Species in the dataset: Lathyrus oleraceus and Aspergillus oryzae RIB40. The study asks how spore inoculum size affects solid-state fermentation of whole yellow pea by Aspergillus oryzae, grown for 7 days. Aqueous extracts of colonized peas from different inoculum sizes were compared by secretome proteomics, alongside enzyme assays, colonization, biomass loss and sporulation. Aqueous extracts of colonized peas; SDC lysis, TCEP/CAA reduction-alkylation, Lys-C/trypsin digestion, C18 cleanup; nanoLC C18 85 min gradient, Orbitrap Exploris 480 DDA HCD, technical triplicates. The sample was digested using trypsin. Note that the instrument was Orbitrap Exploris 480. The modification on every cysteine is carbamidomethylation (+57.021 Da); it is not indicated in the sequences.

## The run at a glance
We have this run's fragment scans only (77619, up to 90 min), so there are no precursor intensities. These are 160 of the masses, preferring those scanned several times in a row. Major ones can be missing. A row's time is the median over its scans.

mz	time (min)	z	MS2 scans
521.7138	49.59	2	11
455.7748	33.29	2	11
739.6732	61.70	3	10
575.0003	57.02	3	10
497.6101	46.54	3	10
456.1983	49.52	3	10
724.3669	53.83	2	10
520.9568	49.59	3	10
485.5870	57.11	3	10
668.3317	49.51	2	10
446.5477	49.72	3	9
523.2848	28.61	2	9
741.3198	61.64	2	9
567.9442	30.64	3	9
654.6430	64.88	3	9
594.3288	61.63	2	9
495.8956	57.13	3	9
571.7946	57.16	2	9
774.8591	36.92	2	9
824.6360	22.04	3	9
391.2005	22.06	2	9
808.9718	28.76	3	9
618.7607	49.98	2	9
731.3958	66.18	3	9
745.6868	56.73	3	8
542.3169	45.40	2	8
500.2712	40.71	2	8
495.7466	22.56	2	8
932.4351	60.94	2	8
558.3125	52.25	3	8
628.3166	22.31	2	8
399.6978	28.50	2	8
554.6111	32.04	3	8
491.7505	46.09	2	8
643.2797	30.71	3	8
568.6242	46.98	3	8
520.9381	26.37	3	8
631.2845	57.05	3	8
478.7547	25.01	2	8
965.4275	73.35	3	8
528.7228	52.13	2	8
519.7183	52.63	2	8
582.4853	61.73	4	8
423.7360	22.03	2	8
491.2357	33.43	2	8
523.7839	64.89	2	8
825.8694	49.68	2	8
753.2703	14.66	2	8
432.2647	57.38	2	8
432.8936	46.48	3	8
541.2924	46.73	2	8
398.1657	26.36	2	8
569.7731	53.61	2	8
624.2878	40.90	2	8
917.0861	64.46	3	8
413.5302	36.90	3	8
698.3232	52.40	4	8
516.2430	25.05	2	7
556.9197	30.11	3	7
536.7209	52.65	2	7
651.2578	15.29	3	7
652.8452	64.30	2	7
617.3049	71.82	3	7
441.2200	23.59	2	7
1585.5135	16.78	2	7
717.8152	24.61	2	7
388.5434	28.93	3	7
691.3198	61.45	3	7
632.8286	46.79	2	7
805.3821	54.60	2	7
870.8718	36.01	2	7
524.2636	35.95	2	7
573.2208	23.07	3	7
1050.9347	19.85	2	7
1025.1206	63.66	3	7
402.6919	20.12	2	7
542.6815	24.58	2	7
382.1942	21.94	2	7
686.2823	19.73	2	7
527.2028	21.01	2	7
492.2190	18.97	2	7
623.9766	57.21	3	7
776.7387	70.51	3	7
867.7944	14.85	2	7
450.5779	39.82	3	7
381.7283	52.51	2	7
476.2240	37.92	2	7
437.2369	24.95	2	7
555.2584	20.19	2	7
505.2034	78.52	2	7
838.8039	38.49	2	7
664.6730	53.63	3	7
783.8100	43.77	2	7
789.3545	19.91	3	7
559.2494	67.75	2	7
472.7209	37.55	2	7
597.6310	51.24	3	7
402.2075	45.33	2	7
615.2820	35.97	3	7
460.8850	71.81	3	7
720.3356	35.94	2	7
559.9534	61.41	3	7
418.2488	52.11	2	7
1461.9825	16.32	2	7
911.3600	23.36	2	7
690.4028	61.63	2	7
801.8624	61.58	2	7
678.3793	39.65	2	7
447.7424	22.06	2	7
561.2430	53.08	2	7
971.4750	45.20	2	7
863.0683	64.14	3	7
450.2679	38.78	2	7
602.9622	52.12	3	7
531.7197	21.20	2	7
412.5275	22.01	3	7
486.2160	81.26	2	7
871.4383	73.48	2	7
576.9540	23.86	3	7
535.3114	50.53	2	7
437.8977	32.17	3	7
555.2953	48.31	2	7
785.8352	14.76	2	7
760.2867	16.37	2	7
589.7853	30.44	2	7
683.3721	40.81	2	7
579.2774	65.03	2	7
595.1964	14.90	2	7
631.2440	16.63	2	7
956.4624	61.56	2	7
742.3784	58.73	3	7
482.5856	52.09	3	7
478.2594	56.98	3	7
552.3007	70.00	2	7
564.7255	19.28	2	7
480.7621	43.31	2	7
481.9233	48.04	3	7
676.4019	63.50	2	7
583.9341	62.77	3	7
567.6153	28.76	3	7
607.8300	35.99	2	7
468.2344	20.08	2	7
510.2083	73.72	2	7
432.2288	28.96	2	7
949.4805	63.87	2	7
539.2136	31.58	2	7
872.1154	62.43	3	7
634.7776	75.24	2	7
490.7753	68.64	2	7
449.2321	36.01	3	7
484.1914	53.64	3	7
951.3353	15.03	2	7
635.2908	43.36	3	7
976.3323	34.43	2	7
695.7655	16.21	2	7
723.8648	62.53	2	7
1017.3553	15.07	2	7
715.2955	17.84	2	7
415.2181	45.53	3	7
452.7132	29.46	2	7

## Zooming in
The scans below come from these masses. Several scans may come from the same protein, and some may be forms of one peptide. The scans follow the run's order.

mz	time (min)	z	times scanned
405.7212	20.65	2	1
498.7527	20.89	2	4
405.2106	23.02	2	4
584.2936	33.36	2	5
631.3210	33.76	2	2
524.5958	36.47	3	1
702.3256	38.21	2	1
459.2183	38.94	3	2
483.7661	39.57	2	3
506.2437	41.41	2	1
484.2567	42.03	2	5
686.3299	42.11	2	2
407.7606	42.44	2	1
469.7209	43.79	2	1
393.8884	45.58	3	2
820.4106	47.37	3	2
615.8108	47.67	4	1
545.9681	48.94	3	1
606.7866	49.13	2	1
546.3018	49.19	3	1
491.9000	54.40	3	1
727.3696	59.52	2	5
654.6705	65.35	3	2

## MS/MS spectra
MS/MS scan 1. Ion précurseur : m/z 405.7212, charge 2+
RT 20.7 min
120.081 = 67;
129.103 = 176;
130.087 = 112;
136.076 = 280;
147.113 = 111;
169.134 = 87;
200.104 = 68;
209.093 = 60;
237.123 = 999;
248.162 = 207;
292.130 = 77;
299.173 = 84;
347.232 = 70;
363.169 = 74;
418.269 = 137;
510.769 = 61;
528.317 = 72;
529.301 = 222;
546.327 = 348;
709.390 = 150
Putative IDs:
#1 TYQAVTK (secure)
From: D-xylose reductase [NAD(P)H] (AO090003001045, Q2UJW6)
Fragment matches:
m/z 237.123: a2
m/z 546.327: y5
m/z 136.076: imm. Y
m/z 529.301: y5-NH3
m/z 248.162: y2
m/z 129.103: y1-H2O
m/z 709.390: y6
m/z 418.269: y4
m/z 130.087: y1-NH3
m/z 147.113: y1
m/z 299.173: int. QAV
m/z 292.130: int. YQ
m/z 363.169: int. YQA
m/z 528.317: y5-H2O
m/z 347.232: y3
m/z 200.104: int. QA

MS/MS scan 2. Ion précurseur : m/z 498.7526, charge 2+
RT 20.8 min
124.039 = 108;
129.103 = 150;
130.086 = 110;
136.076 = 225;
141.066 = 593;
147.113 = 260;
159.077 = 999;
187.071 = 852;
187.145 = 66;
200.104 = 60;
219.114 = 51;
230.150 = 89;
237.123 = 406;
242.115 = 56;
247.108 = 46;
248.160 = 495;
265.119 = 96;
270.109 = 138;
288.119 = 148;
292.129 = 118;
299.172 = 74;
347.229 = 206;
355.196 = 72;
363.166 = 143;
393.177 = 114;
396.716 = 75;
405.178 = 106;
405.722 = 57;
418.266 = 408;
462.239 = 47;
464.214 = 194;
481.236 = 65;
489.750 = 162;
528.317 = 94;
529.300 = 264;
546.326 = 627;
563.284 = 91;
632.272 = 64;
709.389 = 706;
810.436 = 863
Compared with scan 1, this peptide measures about 186.06 Da heavier. Recurring here: scan 1's y1, y2, y3, y4, y5 and y6.
Putative IDs:
#1 GETYQAVTK (secure)
From: D-xylose reductase [NAD(P)H] (AO090003001045, Q2UJW6)
Fragment matches:
m/z 159.077: a2
m/z 810.436: y7
m/z 187.071: b2
m/z 709.389: y6
m/z 546.326: y5
m/z 248.160: y2
m/z 418.266: y4
m/z 237.123: int. TY-CO
m/z 529.300: y5-NH3
m/z 147.113: y1
m/z 136.076: imm. Y
m/z 347.229: y3
m/z 464.214: int. TYQA
m/z 489.750: p-H2O++
m/z 129.103: y1-H2O
m/z 288.119: b3
m/z 363.166: int. YQA
m/z 270.109: b3-H2O
m/z 292.129: int. YQ
m/z 393.177: int. TYQ
m/z 130.086: y1-NH3
m/z 265.119: int. TY
m/z 528.317: y5-H2O
m/z 230.150: y2-H2O
m/z 396.716: y7-H2O++
m/z 299.172: int. QAV
m/z 355.196: y6++
m/z 632.272: b6-H2O
m/z 200.104: int. QA
m/z 405.722: y7++
m/z 462.239: int. YQAV
m/z 247.108: int. TY-H2O

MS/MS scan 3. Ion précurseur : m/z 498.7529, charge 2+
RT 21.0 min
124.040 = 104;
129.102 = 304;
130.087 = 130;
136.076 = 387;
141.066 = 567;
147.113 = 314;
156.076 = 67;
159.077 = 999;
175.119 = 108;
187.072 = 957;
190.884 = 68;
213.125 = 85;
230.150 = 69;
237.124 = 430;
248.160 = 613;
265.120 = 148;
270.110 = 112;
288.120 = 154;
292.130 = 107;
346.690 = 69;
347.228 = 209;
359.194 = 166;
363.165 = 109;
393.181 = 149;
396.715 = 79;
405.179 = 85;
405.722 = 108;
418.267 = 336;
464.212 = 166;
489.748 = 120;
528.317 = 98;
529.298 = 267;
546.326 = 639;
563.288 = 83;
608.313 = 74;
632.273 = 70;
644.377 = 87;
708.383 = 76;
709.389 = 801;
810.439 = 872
Same precursor as scan 2 and at about the same time. The peaks in common include scan 2's y1, y2, y3, y4, y5, y6, y7 and y7++.
Putative IDs:
#1 GETYQAVTK (secure)
From: D-xylose reductase [NAD(P)H] (AO090003001045, Q2UJW6)
Fragment matches:
m/z 159.077: a2
m/z 187.072: b2
m/z 810.439: y7
m/z 709.389: y6
m/z 546.326: y5
m/z 248.160: y2
m/z 237.124: int. TY-CO
m/z 136.076: imm. Y
m/z 418.267: y4
m/z 147.113: y1
m/z 129.102: y1-H2O
m/z 529.298: y5-NH3
m/z 347.228: y3
m/z 464.212: int. TYQA
m/z 288.120: b3
m/z 265.120: int. TY
m/z 130.087: y1-NH3
m/z 489.748: p-H2O++
m/z 270.110: b3-H2O
m/z 363.165: int. YQA
m/z 405.722: y7++
m/z 292.130: int. YQ
m/z 528.317: y5-H2O
m/z 396.715: y7-H2O++
m/z 632.273: b6-H2O
m/z 230.150: y2-H2O

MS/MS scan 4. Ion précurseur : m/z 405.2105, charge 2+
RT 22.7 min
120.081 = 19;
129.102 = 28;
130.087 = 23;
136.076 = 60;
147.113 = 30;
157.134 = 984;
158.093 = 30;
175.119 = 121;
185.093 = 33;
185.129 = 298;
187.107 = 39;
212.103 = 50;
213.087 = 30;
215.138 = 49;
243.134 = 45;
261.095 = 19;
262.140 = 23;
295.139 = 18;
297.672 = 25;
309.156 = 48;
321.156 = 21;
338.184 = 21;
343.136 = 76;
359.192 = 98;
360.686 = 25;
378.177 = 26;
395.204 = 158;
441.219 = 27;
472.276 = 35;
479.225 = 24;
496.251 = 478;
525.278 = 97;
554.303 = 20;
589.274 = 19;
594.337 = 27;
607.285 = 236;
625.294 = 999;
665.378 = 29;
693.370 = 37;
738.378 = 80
Putative IDs:
#1 ALETGYR (secure)
From: D-xylose reductase [NAD(P)H] (AO090003001045, Q2UJW6)
Fragment matches:
m/z 625.294: y5
m/z 157.134: a2
m/z 496.251: y4
m/z 185.129: b2
m/z 607.285: y5-H2O
m/z 395.204: y3
m/z 175.119: y1
m/z 738.378: y6
m/z 136.076: imm. Y
m/z 215.138: int. LE-CO
m/z 243.134: int. LE
m/z 158.093: y1-NH3
m/z 378.177: y3-NH3
m/z 360.686: y6-H2O++
m/z 479.225: y4-NH3
m/z 321.156: y2-NH3
m/z 338.184: y2

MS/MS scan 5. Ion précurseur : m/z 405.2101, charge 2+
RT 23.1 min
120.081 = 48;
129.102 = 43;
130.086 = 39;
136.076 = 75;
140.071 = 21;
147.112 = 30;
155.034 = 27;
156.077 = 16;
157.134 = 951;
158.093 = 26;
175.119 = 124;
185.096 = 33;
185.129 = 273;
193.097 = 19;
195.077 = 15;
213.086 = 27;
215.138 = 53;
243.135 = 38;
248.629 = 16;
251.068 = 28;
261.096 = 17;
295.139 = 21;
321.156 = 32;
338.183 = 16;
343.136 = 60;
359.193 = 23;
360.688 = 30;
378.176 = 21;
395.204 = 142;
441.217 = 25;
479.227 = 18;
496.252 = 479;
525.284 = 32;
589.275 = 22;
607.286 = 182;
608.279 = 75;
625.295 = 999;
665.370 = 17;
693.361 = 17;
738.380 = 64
The same precursor as scan 4 and at about the same time. The peaks in common include scan 4's b2, y1, y2, y3, y4, y5 and y6.
Putative IDs:
#1 ALETGYR (secure)
From: D-xylose reductase [NAD(P)H] (AO090003001045, Q2UJW6)
Fragment matches:
m/z 625.295: y5
m/z 157.134: a2
m/z 496.252: y4
m/z 185.129: b2
m/z 607.286: y5-H2O
m/z 395.204: y3
m/z 175.119: y1
m/z 136.076: imm. Y
m/z 738.380: y6
m/z 215.138: int. LE-CO
m/z 243.135: int. LE
m/z 321.156: y2-NH3
m/z 360.688: y6-H2O++
m/z 158.093: y1-NH3
m/z 378.176: y3-NH3
m/z 479.227: y4-NH3
m/z 248.629: y4++
m/z 338.183: y2

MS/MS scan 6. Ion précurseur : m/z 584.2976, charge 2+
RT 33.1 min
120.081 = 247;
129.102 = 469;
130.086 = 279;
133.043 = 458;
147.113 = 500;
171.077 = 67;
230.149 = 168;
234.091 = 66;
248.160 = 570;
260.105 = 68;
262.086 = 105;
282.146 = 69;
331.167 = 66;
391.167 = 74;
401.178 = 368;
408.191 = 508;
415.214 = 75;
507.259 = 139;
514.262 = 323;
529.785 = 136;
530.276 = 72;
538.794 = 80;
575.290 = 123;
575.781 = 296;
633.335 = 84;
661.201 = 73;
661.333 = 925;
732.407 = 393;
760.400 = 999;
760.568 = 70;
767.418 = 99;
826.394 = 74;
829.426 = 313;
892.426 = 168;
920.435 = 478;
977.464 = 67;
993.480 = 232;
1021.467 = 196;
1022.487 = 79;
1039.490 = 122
Putative IDs:
#1 REDIFVCTK (secure)
From: D-xylose reductase [NAD(P)H] (AO090003001045, Q2UJW6)
Fragment matches:
m/z 760.400: b6
m/z 661.333: b5
m/z 248.160: y2
m/z 408.191: y3
m/z 147.113: y1
m/z 920.435: b7
m/z 129.102: y1-H2O
m/z 133.043: imm. C(cam)
m/z 732.407: a6
m/z 401.178: b3
m/z 514.262: b4
m/z 575.781: p-NH3++
m/z 130.086: y1-NH3
m/z 120.081: imm. F
m/z 993.480: y8-H2O
m/z 1021.467: b8
m/z 230.149: y2-H2O
m/z 507.259: y4
m/z 575.290: p-H2O++
m/z 262.086: int. CT
m/z 767.418: y6
m/z 633.335: a5
m/z 391.167: y3-NH3
m/z 260.105: int. VC
m/z 234.091: int. CT-CO
m/z 331.167: b5++

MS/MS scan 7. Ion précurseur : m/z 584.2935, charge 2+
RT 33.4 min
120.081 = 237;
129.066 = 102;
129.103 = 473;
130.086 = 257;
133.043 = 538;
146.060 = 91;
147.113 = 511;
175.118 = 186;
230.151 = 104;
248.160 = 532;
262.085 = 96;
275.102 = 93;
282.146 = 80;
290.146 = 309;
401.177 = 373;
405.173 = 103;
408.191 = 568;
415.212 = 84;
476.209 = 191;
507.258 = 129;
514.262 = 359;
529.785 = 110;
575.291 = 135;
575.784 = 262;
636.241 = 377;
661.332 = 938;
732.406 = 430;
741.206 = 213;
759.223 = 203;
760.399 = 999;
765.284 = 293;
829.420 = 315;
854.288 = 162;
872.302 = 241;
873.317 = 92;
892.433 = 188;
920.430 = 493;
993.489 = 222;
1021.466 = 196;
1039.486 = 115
Same precursor as scan 6 and at about the same time. Shared peaks include that scan's b4, b5, b6, b7, y1, y2, y3 and y4.
Putative IDs:
#1 REDIFVCTK (secure)
From: D-xylose reductase [NAD(P)H] (AO090003001045, Q2UJW6)
Fragment matches:
m/z 760.399: b6
m/z 661.332: b5
m/z 408.191: y3
m/z 133.043: imm. C(cam)
m/z 248.160: y2
m/z 147.113: y1
m/z 920.430: b7
m/z 129.103: y1-H2O
m/z 732.406: a6
m/z 401.177: b3
m/z 514.262: b4
m/z 575.784: p-NH3++
m/z 130.086: y1-NH3
m/z 120.081: imm. F
m/z 892.433: a7
m/z 575.291: p-H2O++
m/z 507.258: y4
m/z 230.151: y2-H2O
m/z 262.085: int. CT

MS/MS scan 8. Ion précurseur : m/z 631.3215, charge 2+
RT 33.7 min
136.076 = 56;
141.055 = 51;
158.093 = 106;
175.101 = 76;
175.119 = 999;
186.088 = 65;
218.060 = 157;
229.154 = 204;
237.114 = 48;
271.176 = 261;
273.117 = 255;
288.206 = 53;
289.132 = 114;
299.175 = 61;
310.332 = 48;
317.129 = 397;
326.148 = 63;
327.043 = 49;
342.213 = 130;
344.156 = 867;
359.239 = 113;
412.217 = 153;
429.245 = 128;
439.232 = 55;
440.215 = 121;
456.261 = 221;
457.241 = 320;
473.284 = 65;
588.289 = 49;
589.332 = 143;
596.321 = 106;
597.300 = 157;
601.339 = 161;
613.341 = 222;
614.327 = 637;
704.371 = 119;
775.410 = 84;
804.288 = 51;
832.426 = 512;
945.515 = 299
Putative IDs:
#1 CGVLGATGSVGQR (secure)
From: Aspartate-semialdehyde dehydrogenase (AO090020000314, Q2U4J7)
Fragment matches:
m/z 175.119: y1
m/z 832.426: y9
m/z 317.129: b3
m/z 945.515: y10
m/z 218.060: b2
m/z 704.371: y7
m/z 289.132: a3
m/z 158.093: y1-NH3
m/z 775.410: y8

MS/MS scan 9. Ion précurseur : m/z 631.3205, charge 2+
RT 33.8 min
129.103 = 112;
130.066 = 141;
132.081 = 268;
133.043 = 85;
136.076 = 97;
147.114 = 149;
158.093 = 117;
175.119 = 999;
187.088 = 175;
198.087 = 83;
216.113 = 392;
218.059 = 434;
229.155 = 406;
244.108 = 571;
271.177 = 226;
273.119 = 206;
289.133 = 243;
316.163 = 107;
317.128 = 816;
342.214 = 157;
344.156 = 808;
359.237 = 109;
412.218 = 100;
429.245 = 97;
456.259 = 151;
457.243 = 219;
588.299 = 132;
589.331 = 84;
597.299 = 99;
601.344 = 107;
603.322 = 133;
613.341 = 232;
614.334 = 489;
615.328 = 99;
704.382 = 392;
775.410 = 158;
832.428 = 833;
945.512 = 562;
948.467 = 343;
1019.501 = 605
Same precursor as scan 8 and at about the same time. The peaks in common include that scan's b2, b3, y1, y8, y9 and y10.
Putative IDs:
#1 CGVLGATGSVGQR (secure)
From: Aspartate-semialdehyde dehydrogenase (AO090020000314, Q2U4J7)
Fragment matches:
m/z 175.119: y1
m/z 832.428: y9
m/z 317.128: b3
m/z 945.512: y10
m/z 218.059: b2
m/z 289.133: a3
m/z 775.410: y8
m/z 603.322: y6
m/z 158.093: y1-NH3
m/z 133.043: a1

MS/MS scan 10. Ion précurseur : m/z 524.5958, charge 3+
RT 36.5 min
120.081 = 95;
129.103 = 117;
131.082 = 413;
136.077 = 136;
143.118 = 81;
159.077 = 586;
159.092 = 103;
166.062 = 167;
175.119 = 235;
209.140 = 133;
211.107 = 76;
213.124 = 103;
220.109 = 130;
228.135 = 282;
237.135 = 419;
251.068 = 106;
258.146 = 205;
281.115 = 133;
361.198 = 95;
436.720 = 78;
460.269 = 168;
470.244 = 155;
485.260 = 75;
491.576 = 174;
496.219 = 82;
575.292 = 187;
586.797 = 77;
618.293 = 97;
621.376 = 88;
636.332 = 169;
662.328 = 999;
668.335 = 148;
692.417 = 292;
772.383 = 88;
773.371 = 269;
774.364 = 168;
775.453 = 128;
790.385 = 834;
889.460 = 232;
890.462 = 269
Putative IDs:
#1 VHVSDGHM(+15.99)AFVSLR isolated at M+1 (favoured)
From: Aspartate-semialdehyde dehydrogenase (AO090020000314, Q2U4J7), if the peptide is right
Fragment matches:
m/z 237.135: b2
m/z 692.417: y6
m/z 175.119: y1
m/z 209.140: a2
m/z 775.453: y7-CH4SO
m/z 618.293: y11++
m/z 120.081: imm. F
m/z 621.376: y5

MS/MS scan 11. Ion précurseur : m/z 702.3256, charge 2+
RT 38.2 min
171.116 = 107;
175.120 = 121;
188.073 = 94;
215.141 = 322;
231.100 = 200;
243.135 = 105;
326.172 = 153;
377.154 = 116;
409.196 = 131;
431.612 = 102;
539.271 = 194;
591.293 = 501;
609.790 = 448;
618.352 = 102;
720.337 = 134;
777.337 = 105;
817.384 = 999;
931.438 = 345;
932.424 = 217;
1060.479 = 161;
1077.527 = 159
Putative IDs:
#1 ELTENPEPTW(+31.99)R (probable)
From: D-xylose reductase [NAD(P)H] (AO090003001045, Q2UJW6)
Fragment matches:
m/z 817.384: y6
m/z 591.293: y4
m/z 931.438: y7
m/z 215.141: a2
m/z 231.100: int. TE
m/z 1060.479: y8
m/z 326.172: b3-H2O
m/z 720.337: y5
m/z 409.196: y6++
m/z 175.120: y1
m/z 243.135: b2

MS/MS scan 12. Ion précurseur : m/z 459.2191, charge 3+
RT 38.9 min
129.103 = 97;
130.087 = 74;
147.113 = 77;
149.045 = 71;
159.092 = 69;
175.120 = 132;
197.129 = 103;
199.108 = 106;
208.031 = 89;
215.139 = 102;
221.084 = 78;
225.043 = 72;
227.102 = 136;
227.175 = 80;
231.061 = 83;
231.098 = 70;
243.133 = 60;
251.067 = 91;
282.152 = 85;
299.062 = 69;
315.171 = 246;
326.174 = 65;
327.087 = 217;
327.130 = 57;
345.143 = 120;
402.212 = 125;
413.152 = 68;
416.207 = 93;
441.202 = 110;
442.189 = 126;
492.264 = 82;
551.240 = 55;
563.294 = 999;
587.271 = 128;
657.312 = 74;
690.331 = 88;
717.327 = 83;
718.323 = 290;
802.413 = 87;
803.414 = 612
Putative IDs:
#1 ELTENPEPTW(+3.99)R (uncertain)
From: D-xylose reductase [NAD(P)H] (AO090003001045, Q2UJW6), if the peptide is right
Fragment matches:
m/z 563.294: y4
m/z 175.120: y1
m/z 587.271: b5
m/z 345.143: int. TEN
m/z 215.139: a2
m/z 416.207: y10+++
m/z 282.152: y4++
m/z 159.092: imm. W
m/z 326.174: b3-H2O
m/z 243.133: b2
m/z 327.130: int. TEN-H2O

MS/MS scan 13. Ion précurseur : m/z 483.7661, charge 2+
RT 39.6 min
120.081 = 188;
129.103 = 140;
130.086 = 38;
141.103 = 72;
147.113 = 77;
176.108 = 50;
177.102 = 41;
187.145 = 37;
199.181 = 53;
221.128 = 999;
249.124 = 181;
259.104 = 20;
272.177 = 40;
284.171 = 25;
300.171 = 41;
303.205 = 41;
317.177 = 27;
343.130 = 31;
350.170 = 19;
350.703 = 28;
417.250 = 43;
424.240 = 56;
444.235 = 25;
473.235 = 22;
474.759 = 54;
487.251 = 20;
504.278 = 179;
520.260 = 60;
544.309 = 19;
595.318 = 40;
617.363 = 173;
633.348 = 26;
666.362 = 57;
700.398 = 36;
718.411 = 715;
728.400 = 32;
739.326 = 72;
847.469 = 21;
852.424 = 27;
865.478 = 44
Putative IDs:
#1 TFTLSNGVK (secure)
From: D-xylose reductase [NAD(P)H] (AO090003001045, Q2UJW6)
Fragment matches:
m/z 221.128: a2
m/z 718.411: y7
m/z 120.081: imm. F
m/z 249.124: b2
m/z 504.278: y5
m/z 617.363: y6
m/z 129.103: y1-H2O
m/z 147.113: y1
m/z 424.240: y8-H2O++
m/z 474.759: p-H2O++
m/z 865.478: y8
m/z 417.250: y4
m/z 303.205: y3
m/z 130.086: y1-NH3
m/z 700.398: y7-H2O
m/z 350.703: y7-H2O++
m/z 847.469: y8-H2O
m/z 259.104: int. SNG
m/z 487.251: y5-NH3
m/z 350.170: b3

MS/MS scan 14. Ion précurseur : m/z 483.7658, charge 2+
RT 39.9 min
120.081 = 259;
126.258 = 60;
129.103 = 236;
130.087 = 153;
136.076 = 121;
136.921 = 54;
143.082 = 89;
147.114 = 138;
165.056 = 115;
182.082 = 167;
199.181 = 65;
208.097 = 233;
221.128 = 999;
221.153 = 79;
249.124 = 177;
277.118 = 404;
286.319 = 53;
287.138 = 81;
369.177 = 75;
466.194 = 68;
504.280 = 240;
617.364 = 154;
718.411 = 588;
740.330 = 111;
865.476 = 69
The same precursor as scan 13 and at about the same time. Recurring here: that scan's b2, y1, y5, y6, y7 and y8.
Putative IDs:
#1 TFTLSNGVK (secure)
From: D-xylose reductase [NAD(P)H] (AO090003001045, Q2UJW6)
Fragment matches:
m/z 221.128: a2
m/z 718.411: y7
m/z 120.081: imm. F
m/z 504.280: y5
m/z 129.103: y1-H2O
m/z 249.124: b2
m/z 617.364: y6
m/z 130.087: y1-NH3
m/z 147.114: y1
m/z 865.476: y8

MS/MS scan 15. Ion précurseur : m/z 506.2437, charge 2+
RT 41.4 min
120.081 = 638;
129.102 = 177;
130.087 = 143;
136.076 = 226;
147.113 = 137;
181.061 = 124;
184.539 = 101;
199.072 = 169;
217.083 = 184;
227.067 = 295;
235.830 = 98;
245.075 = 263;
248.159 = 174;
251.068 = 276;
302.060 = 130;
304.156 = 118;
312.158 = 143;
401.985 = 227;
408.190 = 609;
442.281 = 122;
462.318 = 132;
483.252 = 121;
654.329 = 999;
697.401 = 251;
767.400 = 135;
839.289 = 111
Against scan 7, this peptide measures about 156.10 Da lighter. The peaks in common include scan 7's y1, y2 and y3. Shifted by that mass: that scan's b3 to 245.075 (b2 here).
Putative IDs:
#1 EDIFVCTK (secure)
From: D-xylose reductase [NAD(P)H] (AO090003001045, Q2UJW6)
Fragment matches:
m/z 654.329: y5
m/z 120.081: imm. F
m/z 408.190: y3
m/z 227.067: b2-H2O
m/z 245.075: b2
m/z 217.083: a2
m/z 129.102: y1-H2O
m/z 248.159: y2
m/z 130.087: y1-NH3
m/z 147.113: y1
m/z 767.400: y6

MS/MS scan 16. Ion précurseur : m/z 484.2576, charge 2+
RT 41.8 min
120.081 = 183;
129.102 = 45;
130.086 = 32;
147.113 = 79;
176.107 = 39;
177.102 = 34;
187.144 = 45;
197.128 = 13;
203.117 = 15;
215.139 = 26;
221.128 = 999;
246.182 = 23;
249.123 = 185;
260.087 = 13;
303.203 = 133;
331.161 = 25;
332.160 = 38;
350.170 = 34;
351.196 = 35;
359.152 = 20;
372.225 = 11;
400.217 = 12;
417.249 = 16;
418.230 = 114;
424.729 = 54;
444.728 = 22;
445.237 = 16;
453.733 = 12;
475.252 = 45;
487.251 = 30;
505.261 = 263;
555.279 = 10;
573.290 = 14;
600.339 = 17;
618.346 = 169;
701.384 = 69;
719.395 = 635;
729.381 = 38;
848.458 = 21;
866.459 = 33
Relative to scan 13, the neutral mass is about 0.98 Da heavier. Recurring here: scan 13's b2, b3, y1 and y3. Moved by the same mass: scan 13's y4 to 418.230, y5 to 505.261, y6 to 618.346, y7 to 719.395, y8 to 866.459.
Putative IDs:
#1 TFTLSN(+0.98)GVK (secure)
From: D-xylose reductase [NAD(P)H] (AO090003001045, Q2UJW6)
Fragment matches:
m/z 221.128: a2
m/z 719.395: y7
m/z 505.261: y5
m/z 249.123: b2
m/z 120.081: imm. F
m/z 618.346: y6
m/z 303.203: y3
m/z 418.230: y4
m/z 147.113: y1
m/z 701.384: y7-H2O
m/z 424.729: y8-H2O++
m/z 129.102: y1-H2O
m/z 187.144: int. TL-CO
m/z 475.252: p-H2O++
m/z 332.160: b3-H2O
m/z 351.196: y7-H2O++
m/z 350.170: b3
m/z 866.459: y8
m/z 130.086: y1-NH3
m/z 487.251: y5-H2O
m/z 215.139: int. TL
m/z 246.182: y2
m/z 848.458: y8-H2O
m/z 600.339: y6-H2O
m/z 197.128: int. TL-H2O
m/z 260.087: int. SN(+0.98)G
m/z 400.217: y4-H2O

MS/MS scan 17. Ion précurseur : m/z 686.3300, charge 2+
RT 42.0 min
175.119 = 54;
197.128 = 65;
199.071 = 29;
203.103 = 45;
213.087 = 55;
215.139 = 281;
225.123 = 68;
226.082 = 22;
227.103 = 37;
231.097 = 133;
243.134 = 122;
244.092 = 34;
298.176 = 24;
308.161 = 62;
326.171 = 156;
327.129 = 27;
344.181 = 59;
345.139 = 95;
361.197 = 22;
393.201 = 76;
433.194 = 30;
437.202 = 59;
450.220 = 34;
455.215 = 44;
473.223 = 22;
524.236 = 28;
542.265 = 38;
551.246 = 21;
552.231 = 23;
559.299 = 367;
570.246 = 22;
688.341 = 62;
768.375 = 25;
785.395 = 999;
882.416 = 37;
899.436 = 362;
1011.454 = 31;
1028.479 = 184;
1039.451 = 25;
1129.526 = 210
Relative to scan 11, the neutral mass is about 31.99 Da lighter. Recurring here: scan 11's b2 and y1. Shifted by that mass, divided by the ion's charge: scan 11's y4 to 559.299, y5 to 688.341, y6 to 785.395, y6++ to 393.201, y7 to 899.436.
Putative IDs:
#1 ELTENPEPTWR (secure)
From: D-xylose reductase [NAD(P)H] (AO090003001045, Q2UJW6)
Fragment matches:
m/z 785.395: y6
m/z 559.299: y4
m/z 899.436: y7
m/z 215.139: a2
m/z 1129.526: y9
m/z 1028.479: y8
m/z 326.171: b3-H2O
m/z 231.097: int. TE
m/z 243.134: b2
m/z 345.139: int. TEN
m/z 393.201: y6++
m/z 225.123: b2-H2O
m/z 688.341: y5
m/z 344.181: b3
m/z 213.087: int. TE-H2O
m/z 175.119: y1
m/z 203.103: int. TE-CO
m/z 455.215: b4-H2O
m/z 882.416: y7-NH3
m/z 227.103: int. PE
m/z 450.220: y7++
m/z 244.092: int. EN
m/z 1011.454: b9
m/z 327.129: int. TEN-H2O
m/z 226.082: int. EN-H2O
m/z 570.246: b5-NH3
m/z 361.197: y2
m/z 473.223: b4

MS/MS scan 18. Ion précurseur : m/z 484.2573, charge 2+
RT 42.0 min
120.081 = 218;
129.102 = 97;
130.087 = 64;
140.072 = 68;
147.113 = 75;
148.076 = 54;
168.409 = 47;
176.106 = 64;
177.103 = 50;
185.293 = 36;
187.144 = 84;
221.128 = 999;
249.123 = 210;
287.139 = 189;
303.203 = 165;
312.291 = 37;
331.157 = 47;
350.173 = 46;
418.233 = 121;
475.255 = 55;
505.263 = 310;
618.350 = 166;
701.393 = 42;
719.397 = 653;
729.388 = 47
Same precursor as scan 16 and at about the same time. The peaks in common include scan 16's b2, b3, y1, y3, y4, y5, y6 and y7.
Putative IDs:
#1 TFTLSN(+0.98)GVK (secure)
From: D-xylose reductase [NAD(P)H] (AO090003001045, Q2UJW6)
Fragment matches:
m/z 221.128: a2
m/z 719.397: y7
m/z 505.263: y5
m/z 120.081: imm. F
m/z 249.123: b2
m/z 618.350: y6
m/z 303.203: y3
m/z 418.233: y4
m/z 129.102: y1-H2O
m/z 147.113: y1
m/z 130.087: y1-NH3
m/z 475.255: p-H2O++
m/z 350.173: b3
m/z 701.393: y7-H2O

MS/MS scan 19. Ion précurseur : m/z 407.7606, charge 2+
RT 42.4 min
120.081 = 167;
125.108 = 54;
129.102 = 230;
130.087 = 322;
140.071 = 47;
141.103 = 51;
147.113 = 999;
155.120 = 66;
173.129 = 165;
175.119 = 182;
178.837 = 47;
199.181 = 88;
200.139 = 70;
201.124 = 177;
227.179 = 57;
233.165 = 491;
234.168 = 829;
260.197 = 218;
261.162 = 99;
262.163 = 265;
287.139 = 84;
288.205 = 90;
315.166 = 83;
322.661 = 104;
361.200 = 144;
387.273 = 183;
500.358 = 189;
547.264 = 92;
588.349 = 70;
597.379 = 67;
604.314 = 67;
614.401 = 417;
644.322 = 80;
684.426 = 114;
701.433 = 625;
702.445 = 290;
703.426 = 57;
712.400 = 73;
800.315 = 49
Putative IDs:
#1 LSNLVLR (secure)
From: Aspartate-semialdehyde dehydrogenase (AO090020000314, Q2U4J7)
Fragment matches:
m/z 701.433: y6
m/z 614.401: y5
m/z 500.358: y4
m/z 387.273: y3
m/z 175.119: y1
m/z 201.124: b2
m/z 173.129: a2
m/z 288.205: y2
m/z 315.166: b3
m/z 597.379: y5-NH3

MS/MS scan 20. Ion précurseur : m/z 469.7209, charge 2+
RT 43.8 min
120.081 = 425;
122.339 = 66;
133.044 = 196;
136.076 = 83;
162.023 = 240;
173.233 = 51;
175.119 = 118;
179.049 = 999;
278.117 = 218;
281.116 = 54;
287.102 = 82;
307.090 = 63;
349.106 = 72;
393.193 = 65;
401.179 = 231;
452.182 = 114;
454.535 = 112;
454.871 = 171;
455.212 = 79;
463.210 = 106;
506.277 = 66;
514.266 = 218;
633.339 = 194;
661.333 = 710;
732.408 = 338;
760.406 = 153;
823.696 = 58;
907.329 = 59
Compared with scan 7, the neutral mass is about 229.15 Da lighter. Shared peaks include scan 7's b3, b4, b5 and b6. Moved by the same mass: scan 7's y3 to 179.049 (y1 here), y4 to 278.117 (y2 here).
Putative IDs:
#1 REDIFVC (probable)
From: D-xylose reductase [NAD(P)H] (AO090003001045, Q2UJW6)
Fragment matches:
m/z 179.049: y1
m/z 661.333: b5
m/z 120.081: imm. F
m/z 732.408: a6
m/z 401.179: b3
m/z 514.266: b4
m/z 278.117: y2
m/z 133.044: imm. C(cam)
m/z 633.339: a5
m/z 760.406: b6

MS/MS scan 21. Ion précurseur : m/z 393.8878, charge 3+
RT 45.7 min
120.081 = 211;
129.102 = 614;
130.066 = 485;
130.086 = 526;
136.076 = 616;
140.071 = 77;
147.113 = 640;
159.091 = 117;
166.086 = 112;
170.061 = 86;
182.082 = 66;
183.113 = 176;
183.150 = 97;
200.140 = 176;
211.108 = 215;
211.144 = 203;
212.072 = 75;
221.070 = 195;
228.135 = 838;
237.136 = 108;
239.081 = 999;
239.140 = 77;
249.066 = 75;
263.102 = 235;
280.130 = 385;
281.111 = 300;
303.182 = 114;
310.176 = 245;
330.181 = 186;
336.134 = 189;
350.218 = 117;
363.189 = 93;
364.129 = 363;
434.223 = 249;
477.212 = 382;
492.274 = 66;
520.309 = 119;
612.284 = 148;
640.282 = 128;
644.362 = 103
Putative IDs:
#1 LVHWPIASEK (secure)
From: D-xylose reductase [NAD(P)H] (AO090003001045, Q2UJW6)
Fragment matches:
m/z 147.113: y1
m/z 129.102: y1-H2O
m/z 130.086: y1-NH3
m/z 130.066: y2-NH3++
m/z 434.223: y4
m/z 350.218: b3
m/z 159.091: imm. W
m/z 644.362: y6
m/z 363.189: y3

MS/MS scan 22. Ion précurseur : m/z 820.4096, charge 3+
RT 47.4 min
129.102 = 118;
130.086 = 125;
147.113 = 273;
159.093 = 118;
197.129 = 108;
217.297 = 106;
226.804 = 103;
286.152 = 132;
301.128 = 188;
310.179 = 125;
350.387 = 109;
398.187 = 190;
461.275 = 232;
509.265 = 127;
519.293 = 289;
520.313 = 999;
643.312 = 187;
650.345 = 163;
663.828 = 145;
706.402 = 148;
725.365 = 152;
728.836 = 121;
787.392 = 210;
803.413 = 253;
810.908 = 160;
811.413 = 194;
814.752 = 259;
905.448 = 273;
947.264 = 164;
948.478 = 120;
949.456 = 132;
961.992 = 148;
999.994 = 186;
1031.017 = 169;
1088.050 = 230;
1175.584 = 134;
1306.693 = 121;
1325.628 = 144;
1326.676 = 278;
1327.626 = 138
Putative IDs:
#1 VWNHLHRPEDVQWSVDNSLK (probable)
From: D-xylose reductase [NAD(P)H] (AO090003001045, Q2UJW6)
Fragment matches:
m/z 905.448: y15++
m/z 147.113: y1
m/z 814.752: p-NH3+++
m/z 461.275: y4
m/z 787.392: b6
m/z 999.994: b16++
m/z 650.345: b5
m/z 725.365: y18+++
m/z 961.992: y16++
m/z 1175.584: y10
m/z 286.152: b2
m/z 130.086: y1-NH3
m/z 948.478: y8
m/z 129.102: y1-H2O
m/z 159.093: imm. W

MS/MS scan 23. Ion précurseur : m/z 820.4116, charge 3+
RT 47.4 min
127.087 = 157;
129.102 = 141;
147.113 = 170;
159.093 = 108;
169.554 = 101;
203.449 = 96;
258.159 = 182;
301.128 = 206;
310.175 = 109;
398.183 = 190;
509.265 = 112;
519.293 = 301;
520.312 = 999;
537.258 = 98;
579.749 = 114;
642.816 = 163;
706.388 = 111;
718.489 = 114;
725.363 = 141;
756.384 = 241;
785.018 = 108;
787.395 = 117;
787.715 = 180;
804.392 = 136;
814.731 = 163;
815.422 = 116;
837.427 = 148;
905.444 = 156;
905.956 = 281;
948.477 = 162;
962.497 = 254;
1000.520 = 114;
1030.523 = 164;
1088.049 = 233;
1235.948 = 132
The same precursor as scan 22 and at about the same time. The peaks in common include that scan's b6, y1, y8, y15++ and y18+++.
Putative IDs:
#1 VWNHLHRPEDVQWSVDNSLK (probable)
From: D-xylose reductase [NAD(P)H] (AO090003001045, Q2UJW6)
Fragment matches:
m/z 756.384: b12++
m/z 258.159: a2
m/z 147.113: y1
m/z 1030.523: y17++
m/z 642.816: b10++
m/z 814.731: p-NH3+++
m/z 948.477: y8
m/z 905.444: y15++
m/z 725.363: y18+++
m/z 129.102: y1-H2O
m/z 787.395: b6
m/z 509.265: a4
m/z 159.093: imm. W
m/z 537.258: b4

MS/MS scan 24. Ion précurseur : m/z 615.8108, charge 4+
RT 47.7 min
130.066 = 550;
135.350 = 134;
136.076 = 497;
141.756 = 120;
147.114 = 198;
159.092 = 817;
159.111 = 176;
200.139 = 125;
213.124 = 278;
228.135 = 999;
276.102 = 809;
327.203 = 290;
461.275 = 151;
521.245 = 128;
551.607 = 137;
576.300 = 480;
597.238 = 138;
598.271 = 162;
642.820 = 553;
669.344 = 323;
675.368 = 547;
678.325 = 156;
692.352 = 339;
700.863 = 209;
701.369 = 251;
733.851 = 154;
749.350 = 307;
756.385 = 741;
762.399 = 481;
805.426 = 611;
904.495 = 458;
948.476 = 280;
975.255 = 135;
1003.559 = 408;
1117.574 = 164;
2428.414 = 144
Putative IDs:
#1 VWNHLHRPEDVQWSVDNSLK isolated at M+1 (probable)
From: D-xylose reductase [NAD(P)H] (AO090003001045, Q2UJW6)
Fragment matches:
m/z 159.092: imm. W
m/z 756.385: b12++
m/z 642.820: b10++
m/z 675.368: y6
m/z 762.399: y7
m/z 576.300: y5
m/z 692.352: b11++
m/z 948.476: y8
m/z 147.114: y1
m/z 461.275: y4

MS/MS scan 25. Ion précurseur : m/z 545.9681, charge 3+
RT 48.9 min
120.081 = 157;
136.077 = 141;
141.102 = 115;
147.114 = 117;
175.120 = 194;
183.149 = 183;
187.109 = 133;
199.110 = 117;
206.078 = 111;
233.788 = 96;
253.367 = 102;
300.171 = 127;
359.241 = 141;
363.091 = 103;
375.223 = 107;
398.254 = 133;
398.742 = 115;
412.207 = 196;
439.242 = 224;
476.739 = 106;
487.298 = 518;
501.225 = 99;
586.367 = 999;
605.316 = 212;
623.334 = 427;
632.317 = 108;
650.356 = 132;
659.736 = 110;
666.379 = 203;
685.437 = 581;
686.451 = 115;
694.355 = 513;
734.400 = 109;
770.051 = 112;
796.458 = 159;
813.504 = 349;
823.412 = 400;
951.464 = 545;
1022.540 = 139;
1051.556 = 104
Putative IDs:
#1 NRPAPSAEQVVQALR (secure)
From: Aspartate-semialdehyde dehydrogenase (AO090020000314, Q2U4J7)
Fragment matches:
m/z 586.367: y5
m/z 685.437: y6
m/z 951.464: b9
m/z 487.298: y4
m/z 694.355: b7
m/z 623.334: b6
m/z 823.412: b8
m/z 813.504: y7
m/z 439.242: b4
m/z 605.316: b6-H2O
m/z 412.207: b8++
m/z 175.120: y1
m/z 796.458: y7-NH3
m/z 359.241: y3
m/z 398.742: y7-NH3++

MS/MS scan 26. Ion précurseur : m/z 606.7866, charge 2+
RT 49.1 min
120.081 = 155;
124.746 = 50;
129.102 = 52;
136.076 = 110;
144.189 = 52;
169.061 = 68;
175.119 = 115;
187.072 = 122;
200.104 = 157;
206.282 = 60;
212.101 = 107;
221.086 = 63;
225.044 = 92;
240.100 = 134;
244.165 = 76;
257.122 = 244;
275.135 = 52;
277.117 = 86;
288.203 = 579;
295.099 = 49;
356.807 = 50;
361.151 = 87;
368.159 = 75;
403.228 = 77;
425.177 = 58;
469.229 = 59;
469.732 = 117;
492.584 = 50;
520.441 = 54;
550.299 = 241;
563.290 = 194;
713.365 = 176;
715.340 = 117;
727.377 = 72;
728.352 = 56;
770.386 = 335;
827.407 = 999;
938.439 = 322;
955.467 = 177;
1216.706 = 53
Putative IDs:
#1 EGAQGGYFDLR (secure)
From: Aspartate-semialdehyde dehydrogenase (AO090020000314, Q2U4J7)
Fragment matches:
m/z 827.407: y7
m/z 288.203: y2
m/z 770.386: y6
m/z 938.439: y8-NH3
m/z 550.299: y4
m/z 955.467: y8
m/z 713.365: y5
m/z 200.104: int. AQ
m/z 120.081: imm. F
m/z 240.100: b3-H2O
m/z 187.072: b2
m/z 175.119: y1
m/z 136.076: imm. Y
m/z 403.228: y3
m/z 368.159: b4-H2O
m/z 169.061: b2-H2O
m/z 469.229: y8-H2O++
m/z 425.177: b5-H2O

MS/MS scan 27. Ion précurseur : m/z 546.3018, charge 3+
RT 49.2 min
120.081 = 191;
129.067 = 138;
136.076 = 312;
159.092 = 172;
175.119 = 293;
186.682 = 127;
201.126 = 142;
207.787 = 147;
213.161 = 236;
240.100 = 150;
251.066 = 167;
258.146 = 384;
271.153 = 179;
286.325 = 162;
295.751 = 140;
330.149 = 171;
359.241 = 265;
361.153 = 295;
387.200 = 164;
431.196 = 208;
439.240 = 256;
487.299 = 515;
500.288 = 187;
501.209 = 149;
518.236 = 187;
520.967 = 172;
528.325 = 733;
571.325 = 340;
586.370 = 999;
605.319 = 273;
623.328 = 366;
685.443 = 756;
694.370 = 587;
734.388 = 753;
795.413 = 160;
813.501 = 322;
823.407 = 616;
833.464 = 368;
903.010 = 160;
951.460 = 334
Putative IDs:
#1 NRPAPSAEQVVQALR isolated at M+1 (secure)
From: Aspartate-semialdehyde dehydrogenase (AO090020000314, Q2U4J7)
Fragment matches:
m/z 586.370: y5
m/z 685.443: y6
m/z 823.407: b8
m/z 694.370: b7
m/z 487.299: y4
m/z 623.328: b6
m/z 951.460: b9
m/z 813.501: y7
m/z 175.119: y1
m/z 605.319: b6-H2O
m/z 359.241: y3
m/z 439.240: b4
m/z 271.153: b2
m/z 795.413: a8

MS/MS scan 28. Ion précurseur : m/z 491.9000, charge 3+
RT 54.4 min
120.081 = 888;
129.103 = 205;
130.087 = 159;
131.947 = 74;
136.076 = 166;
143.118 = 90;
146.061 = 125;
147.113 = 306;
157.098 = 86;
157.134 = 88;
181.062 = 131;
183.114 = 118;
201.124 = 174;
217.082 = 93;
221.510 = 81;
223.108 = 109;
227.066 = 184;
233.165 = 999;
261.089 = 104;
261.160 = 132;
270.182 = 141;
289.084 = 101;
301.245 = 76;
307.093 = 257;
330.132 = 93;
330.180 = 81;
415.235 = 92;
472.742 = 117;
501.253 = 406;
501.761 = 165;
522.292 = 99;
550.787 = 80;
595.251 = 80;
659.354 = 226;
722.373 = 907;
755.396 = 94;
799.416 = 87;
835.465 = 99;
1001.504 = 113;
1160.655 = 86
Putative IDs:
#1 EDEVGDGIHDFLK (secure)
From: D-xylose reductase [NAD(P)H] (AO090003001045, Q2UJW6)
Fragment matches:
m/z 120.081: imm. F
m/z 501.253: y9++
m/z 147.113: y1
m/z 659.354: y5
m/z 129.103: y1-H2O
m/z 227.066: b2-H2O
m/z 130.087: y1-NH3
m/z 472.742: y8++
m/z 1001.504: y9
m/z 522.292: y4
m/z 755.396: y6-NH3
m/z 217.082: a2
m/z 415.235: y7++
m/z 330.180: y5++
m/z 550.787: y10++

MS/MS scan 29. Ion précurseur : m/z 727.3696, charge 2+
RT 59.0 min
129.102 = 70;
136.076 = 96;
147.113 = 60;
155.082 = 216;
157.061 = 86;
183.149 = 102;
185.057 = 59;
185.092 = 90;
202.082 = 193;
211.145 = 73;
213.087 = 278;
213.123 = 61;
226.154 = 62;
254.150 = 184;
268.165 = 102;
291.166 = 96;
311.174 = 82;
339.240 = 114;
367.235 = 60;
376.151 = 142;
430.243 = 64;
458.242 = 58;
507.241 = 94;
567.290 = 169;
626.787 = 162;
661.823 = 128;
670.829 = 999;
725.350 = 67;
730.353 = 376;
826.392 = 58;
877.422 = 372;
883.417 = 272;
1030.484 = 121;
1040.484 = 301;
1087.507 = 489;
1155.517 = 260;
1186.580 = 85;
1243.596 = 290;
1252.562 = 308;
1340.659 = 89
Putative IDs:
#1 IPGVGFGTFASEGSK (secure)
From: D-xylose reductase [NAD(P)H] (AO090003001045, Q2UJW6)
Fragment matches:
m/z 670.829: y14++
m/z 1087.507: y11
m/z 1243.596: y13
m/z 883.417: y9
m/z 155.082: int. PG
m/z 254.150: int. PGV
m/z 661.823: y14-H2O++
m/z 1030.484: y10
m/z 339.240: a4
m/z 183.149: a2
m/z 268.165: b3
m/z 291.166: y3
m/z 507.241: y5
m/z 1340.659: y14
m/z 1186.580: y12
m/z 311.174: int. PGVG
m/z 211.145: b2
m/z 129.102: y1-H2O
m/z 725.350: y7
m/z 367.235: b4
m/z 147.113: y1
m/z 458.242: int. PGVGF
m/z 826.392: y8

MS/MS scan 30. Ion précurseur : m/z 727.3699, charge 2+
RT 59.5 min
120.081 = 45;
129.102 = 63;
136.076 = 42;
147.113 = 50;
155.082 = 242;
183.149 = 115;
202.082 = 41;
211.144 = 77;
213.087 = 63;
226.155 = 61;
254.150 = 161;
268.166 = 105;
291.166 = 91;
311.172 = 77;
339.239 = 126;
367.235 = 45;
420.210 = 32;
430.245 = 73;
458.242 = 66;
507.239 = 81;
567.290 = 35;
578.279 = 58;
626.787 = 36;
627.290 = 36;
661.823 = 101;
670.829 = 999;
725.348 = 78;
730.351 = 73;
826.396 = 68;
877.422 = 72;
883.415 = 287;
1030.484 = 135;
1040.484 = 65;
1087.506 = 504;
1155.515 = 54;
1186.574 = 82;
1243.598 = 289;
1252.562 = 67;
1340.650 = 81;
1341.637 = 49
The same precursor as scan 29 and at about the same time. Shared peaks include scan 29's y8, y9, y10, y11, y12, y13, y14 and y14++.
Putative IDs:
#1 IPGVGFGTFASEGSK (secure)
From: D-xylose reductase [NAD(P)H] (AO090003001045, Q2UJW6)
Fragment matches:
m/z 670.829: y14++
m/z 1087.506: y11
m/z 1243.598: y13
m/z 883.415: y9
m/z 155.082: int. PG
m/z 254.150: int. PGV
m/z 1030.484: y10
m/z 339.239: a4
m/z 183.149: a2
m/z 268.166: b3
m/z 661.823: y14-H2O++
m/z 291.166: y3
m/z 1186.574: y12
m/z 1340.650: y14
m/z 507.239: y5
m/z 725.348: y7
m/z 211.144: b2
m/z 311.172: int. PGVG
m/z 826.396: y8
m/z 458.242: int. PGVGF
m/z 129.102: y1-H2O
m/z 578.279: y6
m/z 147.113: y1
m/z 367.235: b4
m/z 120.081: imm. F
m/z 420.210: y4

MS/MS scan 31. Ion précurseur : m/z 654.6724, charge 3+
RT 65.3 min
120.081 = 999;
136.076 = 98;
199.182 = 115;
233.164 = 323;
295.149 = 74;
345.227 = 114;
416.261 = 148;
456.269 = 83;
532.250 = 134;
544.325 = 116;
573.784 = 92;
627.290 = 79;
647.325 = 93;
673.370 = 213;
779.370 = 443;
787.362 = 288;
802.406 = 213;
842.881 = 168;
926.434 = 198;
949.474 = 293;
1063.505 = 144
Putative IDs:
#1 ILGSVNADATAFEEQAGLR (probable)
From: Aspartate-semialdehyde dehydrogenase (AO090020000314, Q2U4J7)
Fragment matches:
m/z 120.081: imm. F
m/z 949.474: y8
m/z 802.406: y7
m/z 673.370: y6
m/z 416.261: y4
m/z 544.325: y5
m/z 199.182: a2
m/z 345.227: y3

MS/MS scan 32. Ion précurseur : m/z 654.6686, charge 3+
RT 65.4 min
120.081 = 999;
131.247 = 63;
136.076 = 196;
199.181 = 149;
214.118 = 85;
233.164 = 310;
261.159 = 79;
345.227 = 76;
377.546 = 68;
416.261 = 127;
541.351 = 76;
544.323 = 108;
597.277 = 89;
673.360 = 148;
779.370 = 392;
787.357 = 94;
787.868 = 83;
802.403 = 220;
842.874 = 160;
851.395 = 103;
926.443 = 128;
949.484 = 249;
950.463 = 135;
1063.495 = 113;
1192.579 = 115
Same precursor as scan 31 and at about the same time. Shared peaks include that scan's y3, y4, y5, y6, y7 and y8.
Putative IDs:
#1 ILGSVNADATAFEEQAGLR (probable)
From: Aspartate-semialdehyde dehydrogenase (AO090020000314, Q2U4J7)
Fragment matches:
m/z 120.081: imm. F
m/z 949.484: y8
m/z 802.403: y7
m/z 199.181: a2
m/z 673.360: y6
m/z 416.261: y4
m/z 1192.579: y11
m/z 544.323: y5
m/z 214.118: int. VN
m/z 787.868: y15-NH3++
m/z 345.227: y3

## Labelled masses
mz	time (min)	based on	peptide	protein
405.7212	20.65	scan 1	TYQAVTK	D-xylose reductase [NAD(P)H] (Q2UJW6)
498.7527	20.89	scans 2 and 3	GETYQAVTK	D-xylose reductase [NAD(P)H] (Q2UJW6)
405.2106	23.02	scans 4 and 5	ALETGYR	D-xylose reductase [NAD(P)H] (Q2UJW6)
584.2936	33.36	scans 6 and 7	REDIFVCTK	D-xylose reductase [NAD(P)H] (Q2UJW6)
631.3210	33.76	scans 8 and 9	CGVLGATGSVGQR	Aspartate-semialdehyde dehydrogenase (Q2U4J7)
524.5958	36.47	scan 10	VHVSDGHM(+15.99)AFVSLR isolated at M+1 (uncertain)	Aspartate-semialdehyde dehydrogenase (Q2U4J7), if the peptide is right
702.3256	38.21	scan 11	ELTENPEPTW(+31.99)R	D-xylose reductase [NAD(P)H] (Q2UJW6)
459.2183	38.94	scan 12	ELTENPEPTW(+3.99)R (only a guess)	D-xylose reductase [NAD(P)H] (Q2UJW6), if the peptide is right
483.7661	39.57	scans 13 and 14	TFTLSNGVK	D-xylose reductase [NAD(P)H] (Q2UJW6)
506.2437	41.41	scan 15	EDIFVCTK	D-xylose reductase [NAD(P)H] (Q2UJW6)
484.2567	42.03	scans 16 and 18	TFTLSN(+0.98)GVK	D-xylose reductase [NAD(P)H] (Q2UJW6)
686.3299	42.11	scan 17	ELTENPEPTWR	D-xylose reductase [NAD(P)H] (Q2UJW6)
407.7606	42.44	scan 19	LSNLVLR	Aspartate-semialdehyde dehydrogenase (Q2U4J7)
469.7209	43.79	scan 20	REDIFVC	D-xylose reductase [NAD(P)H] (Q2UJW6)
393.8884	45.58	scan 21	LVHWPIASEK	D-xylose reductase [NAD(P)H] (Q2UJW6)
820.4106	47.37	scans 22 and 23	VWNHLHRPEDVQWSVDNSLK	D-xylose reductase [NAD(P)H] (Q2UJW6)
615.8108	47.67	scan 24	VWNHLHRPEDVQWSVDNSLK isolated at M+1	D-xylose reductase [NAD(P)H] (Q2UJW6)
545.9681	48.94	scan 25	NRPAPSAEQVVQALR	Aspartate-semialdehyde dehydrogenase (Q2U4J7)
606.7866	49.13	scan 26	EGAQGGYFDLR	Aspartate-semialdehyde dehydrogenase (Q2U4J7)
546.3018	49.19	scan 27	NRPAPSAEQVVQALR isolated at M+1	Aspartate-semialdehyde dehydrogenase (Q2U4J7)
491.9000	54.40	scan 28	EDEVGDGIHDFLK	D-xylose reductase [NAD(P)H] (Q2UJW6)
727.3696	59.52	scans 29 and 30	IPGVGFGTFASEGSK	D-xylose reductase [NAD(P)H] (Q2UJW6)
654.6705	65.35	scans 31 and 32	ILGSVNADATAFEEQAGLR	Aspartate-semialdehyde dehydrogenase (Q2U4J7)

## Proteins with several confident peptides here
- Scans 1, 2, 3, 4, 5, 6, 7, 11, 13, 14, 15, 16, 17, 18, 20, 21, 22, 23, 24, 28, 29 and 30: 12 peptides of D-xylose reductase [NAD(P)H] (AO090003001045, Q2UJW6). These scans cover residues 6-45, 56-68, 75-103, 114-123 and 142-152 of its 325 residues. Scan 12 may belong here too.
- Scans 8, 9, 19, 25, 26, 27, 31 and 32: 5 peptides of Aspartate-semialdehyde dehydrogenase (AO090020000314, Q2U4J7). These scans cover residues 9-21, 64-70, 219-237, 261-275 and 324-334 of its 363 residues. Scan 10 may belong here too.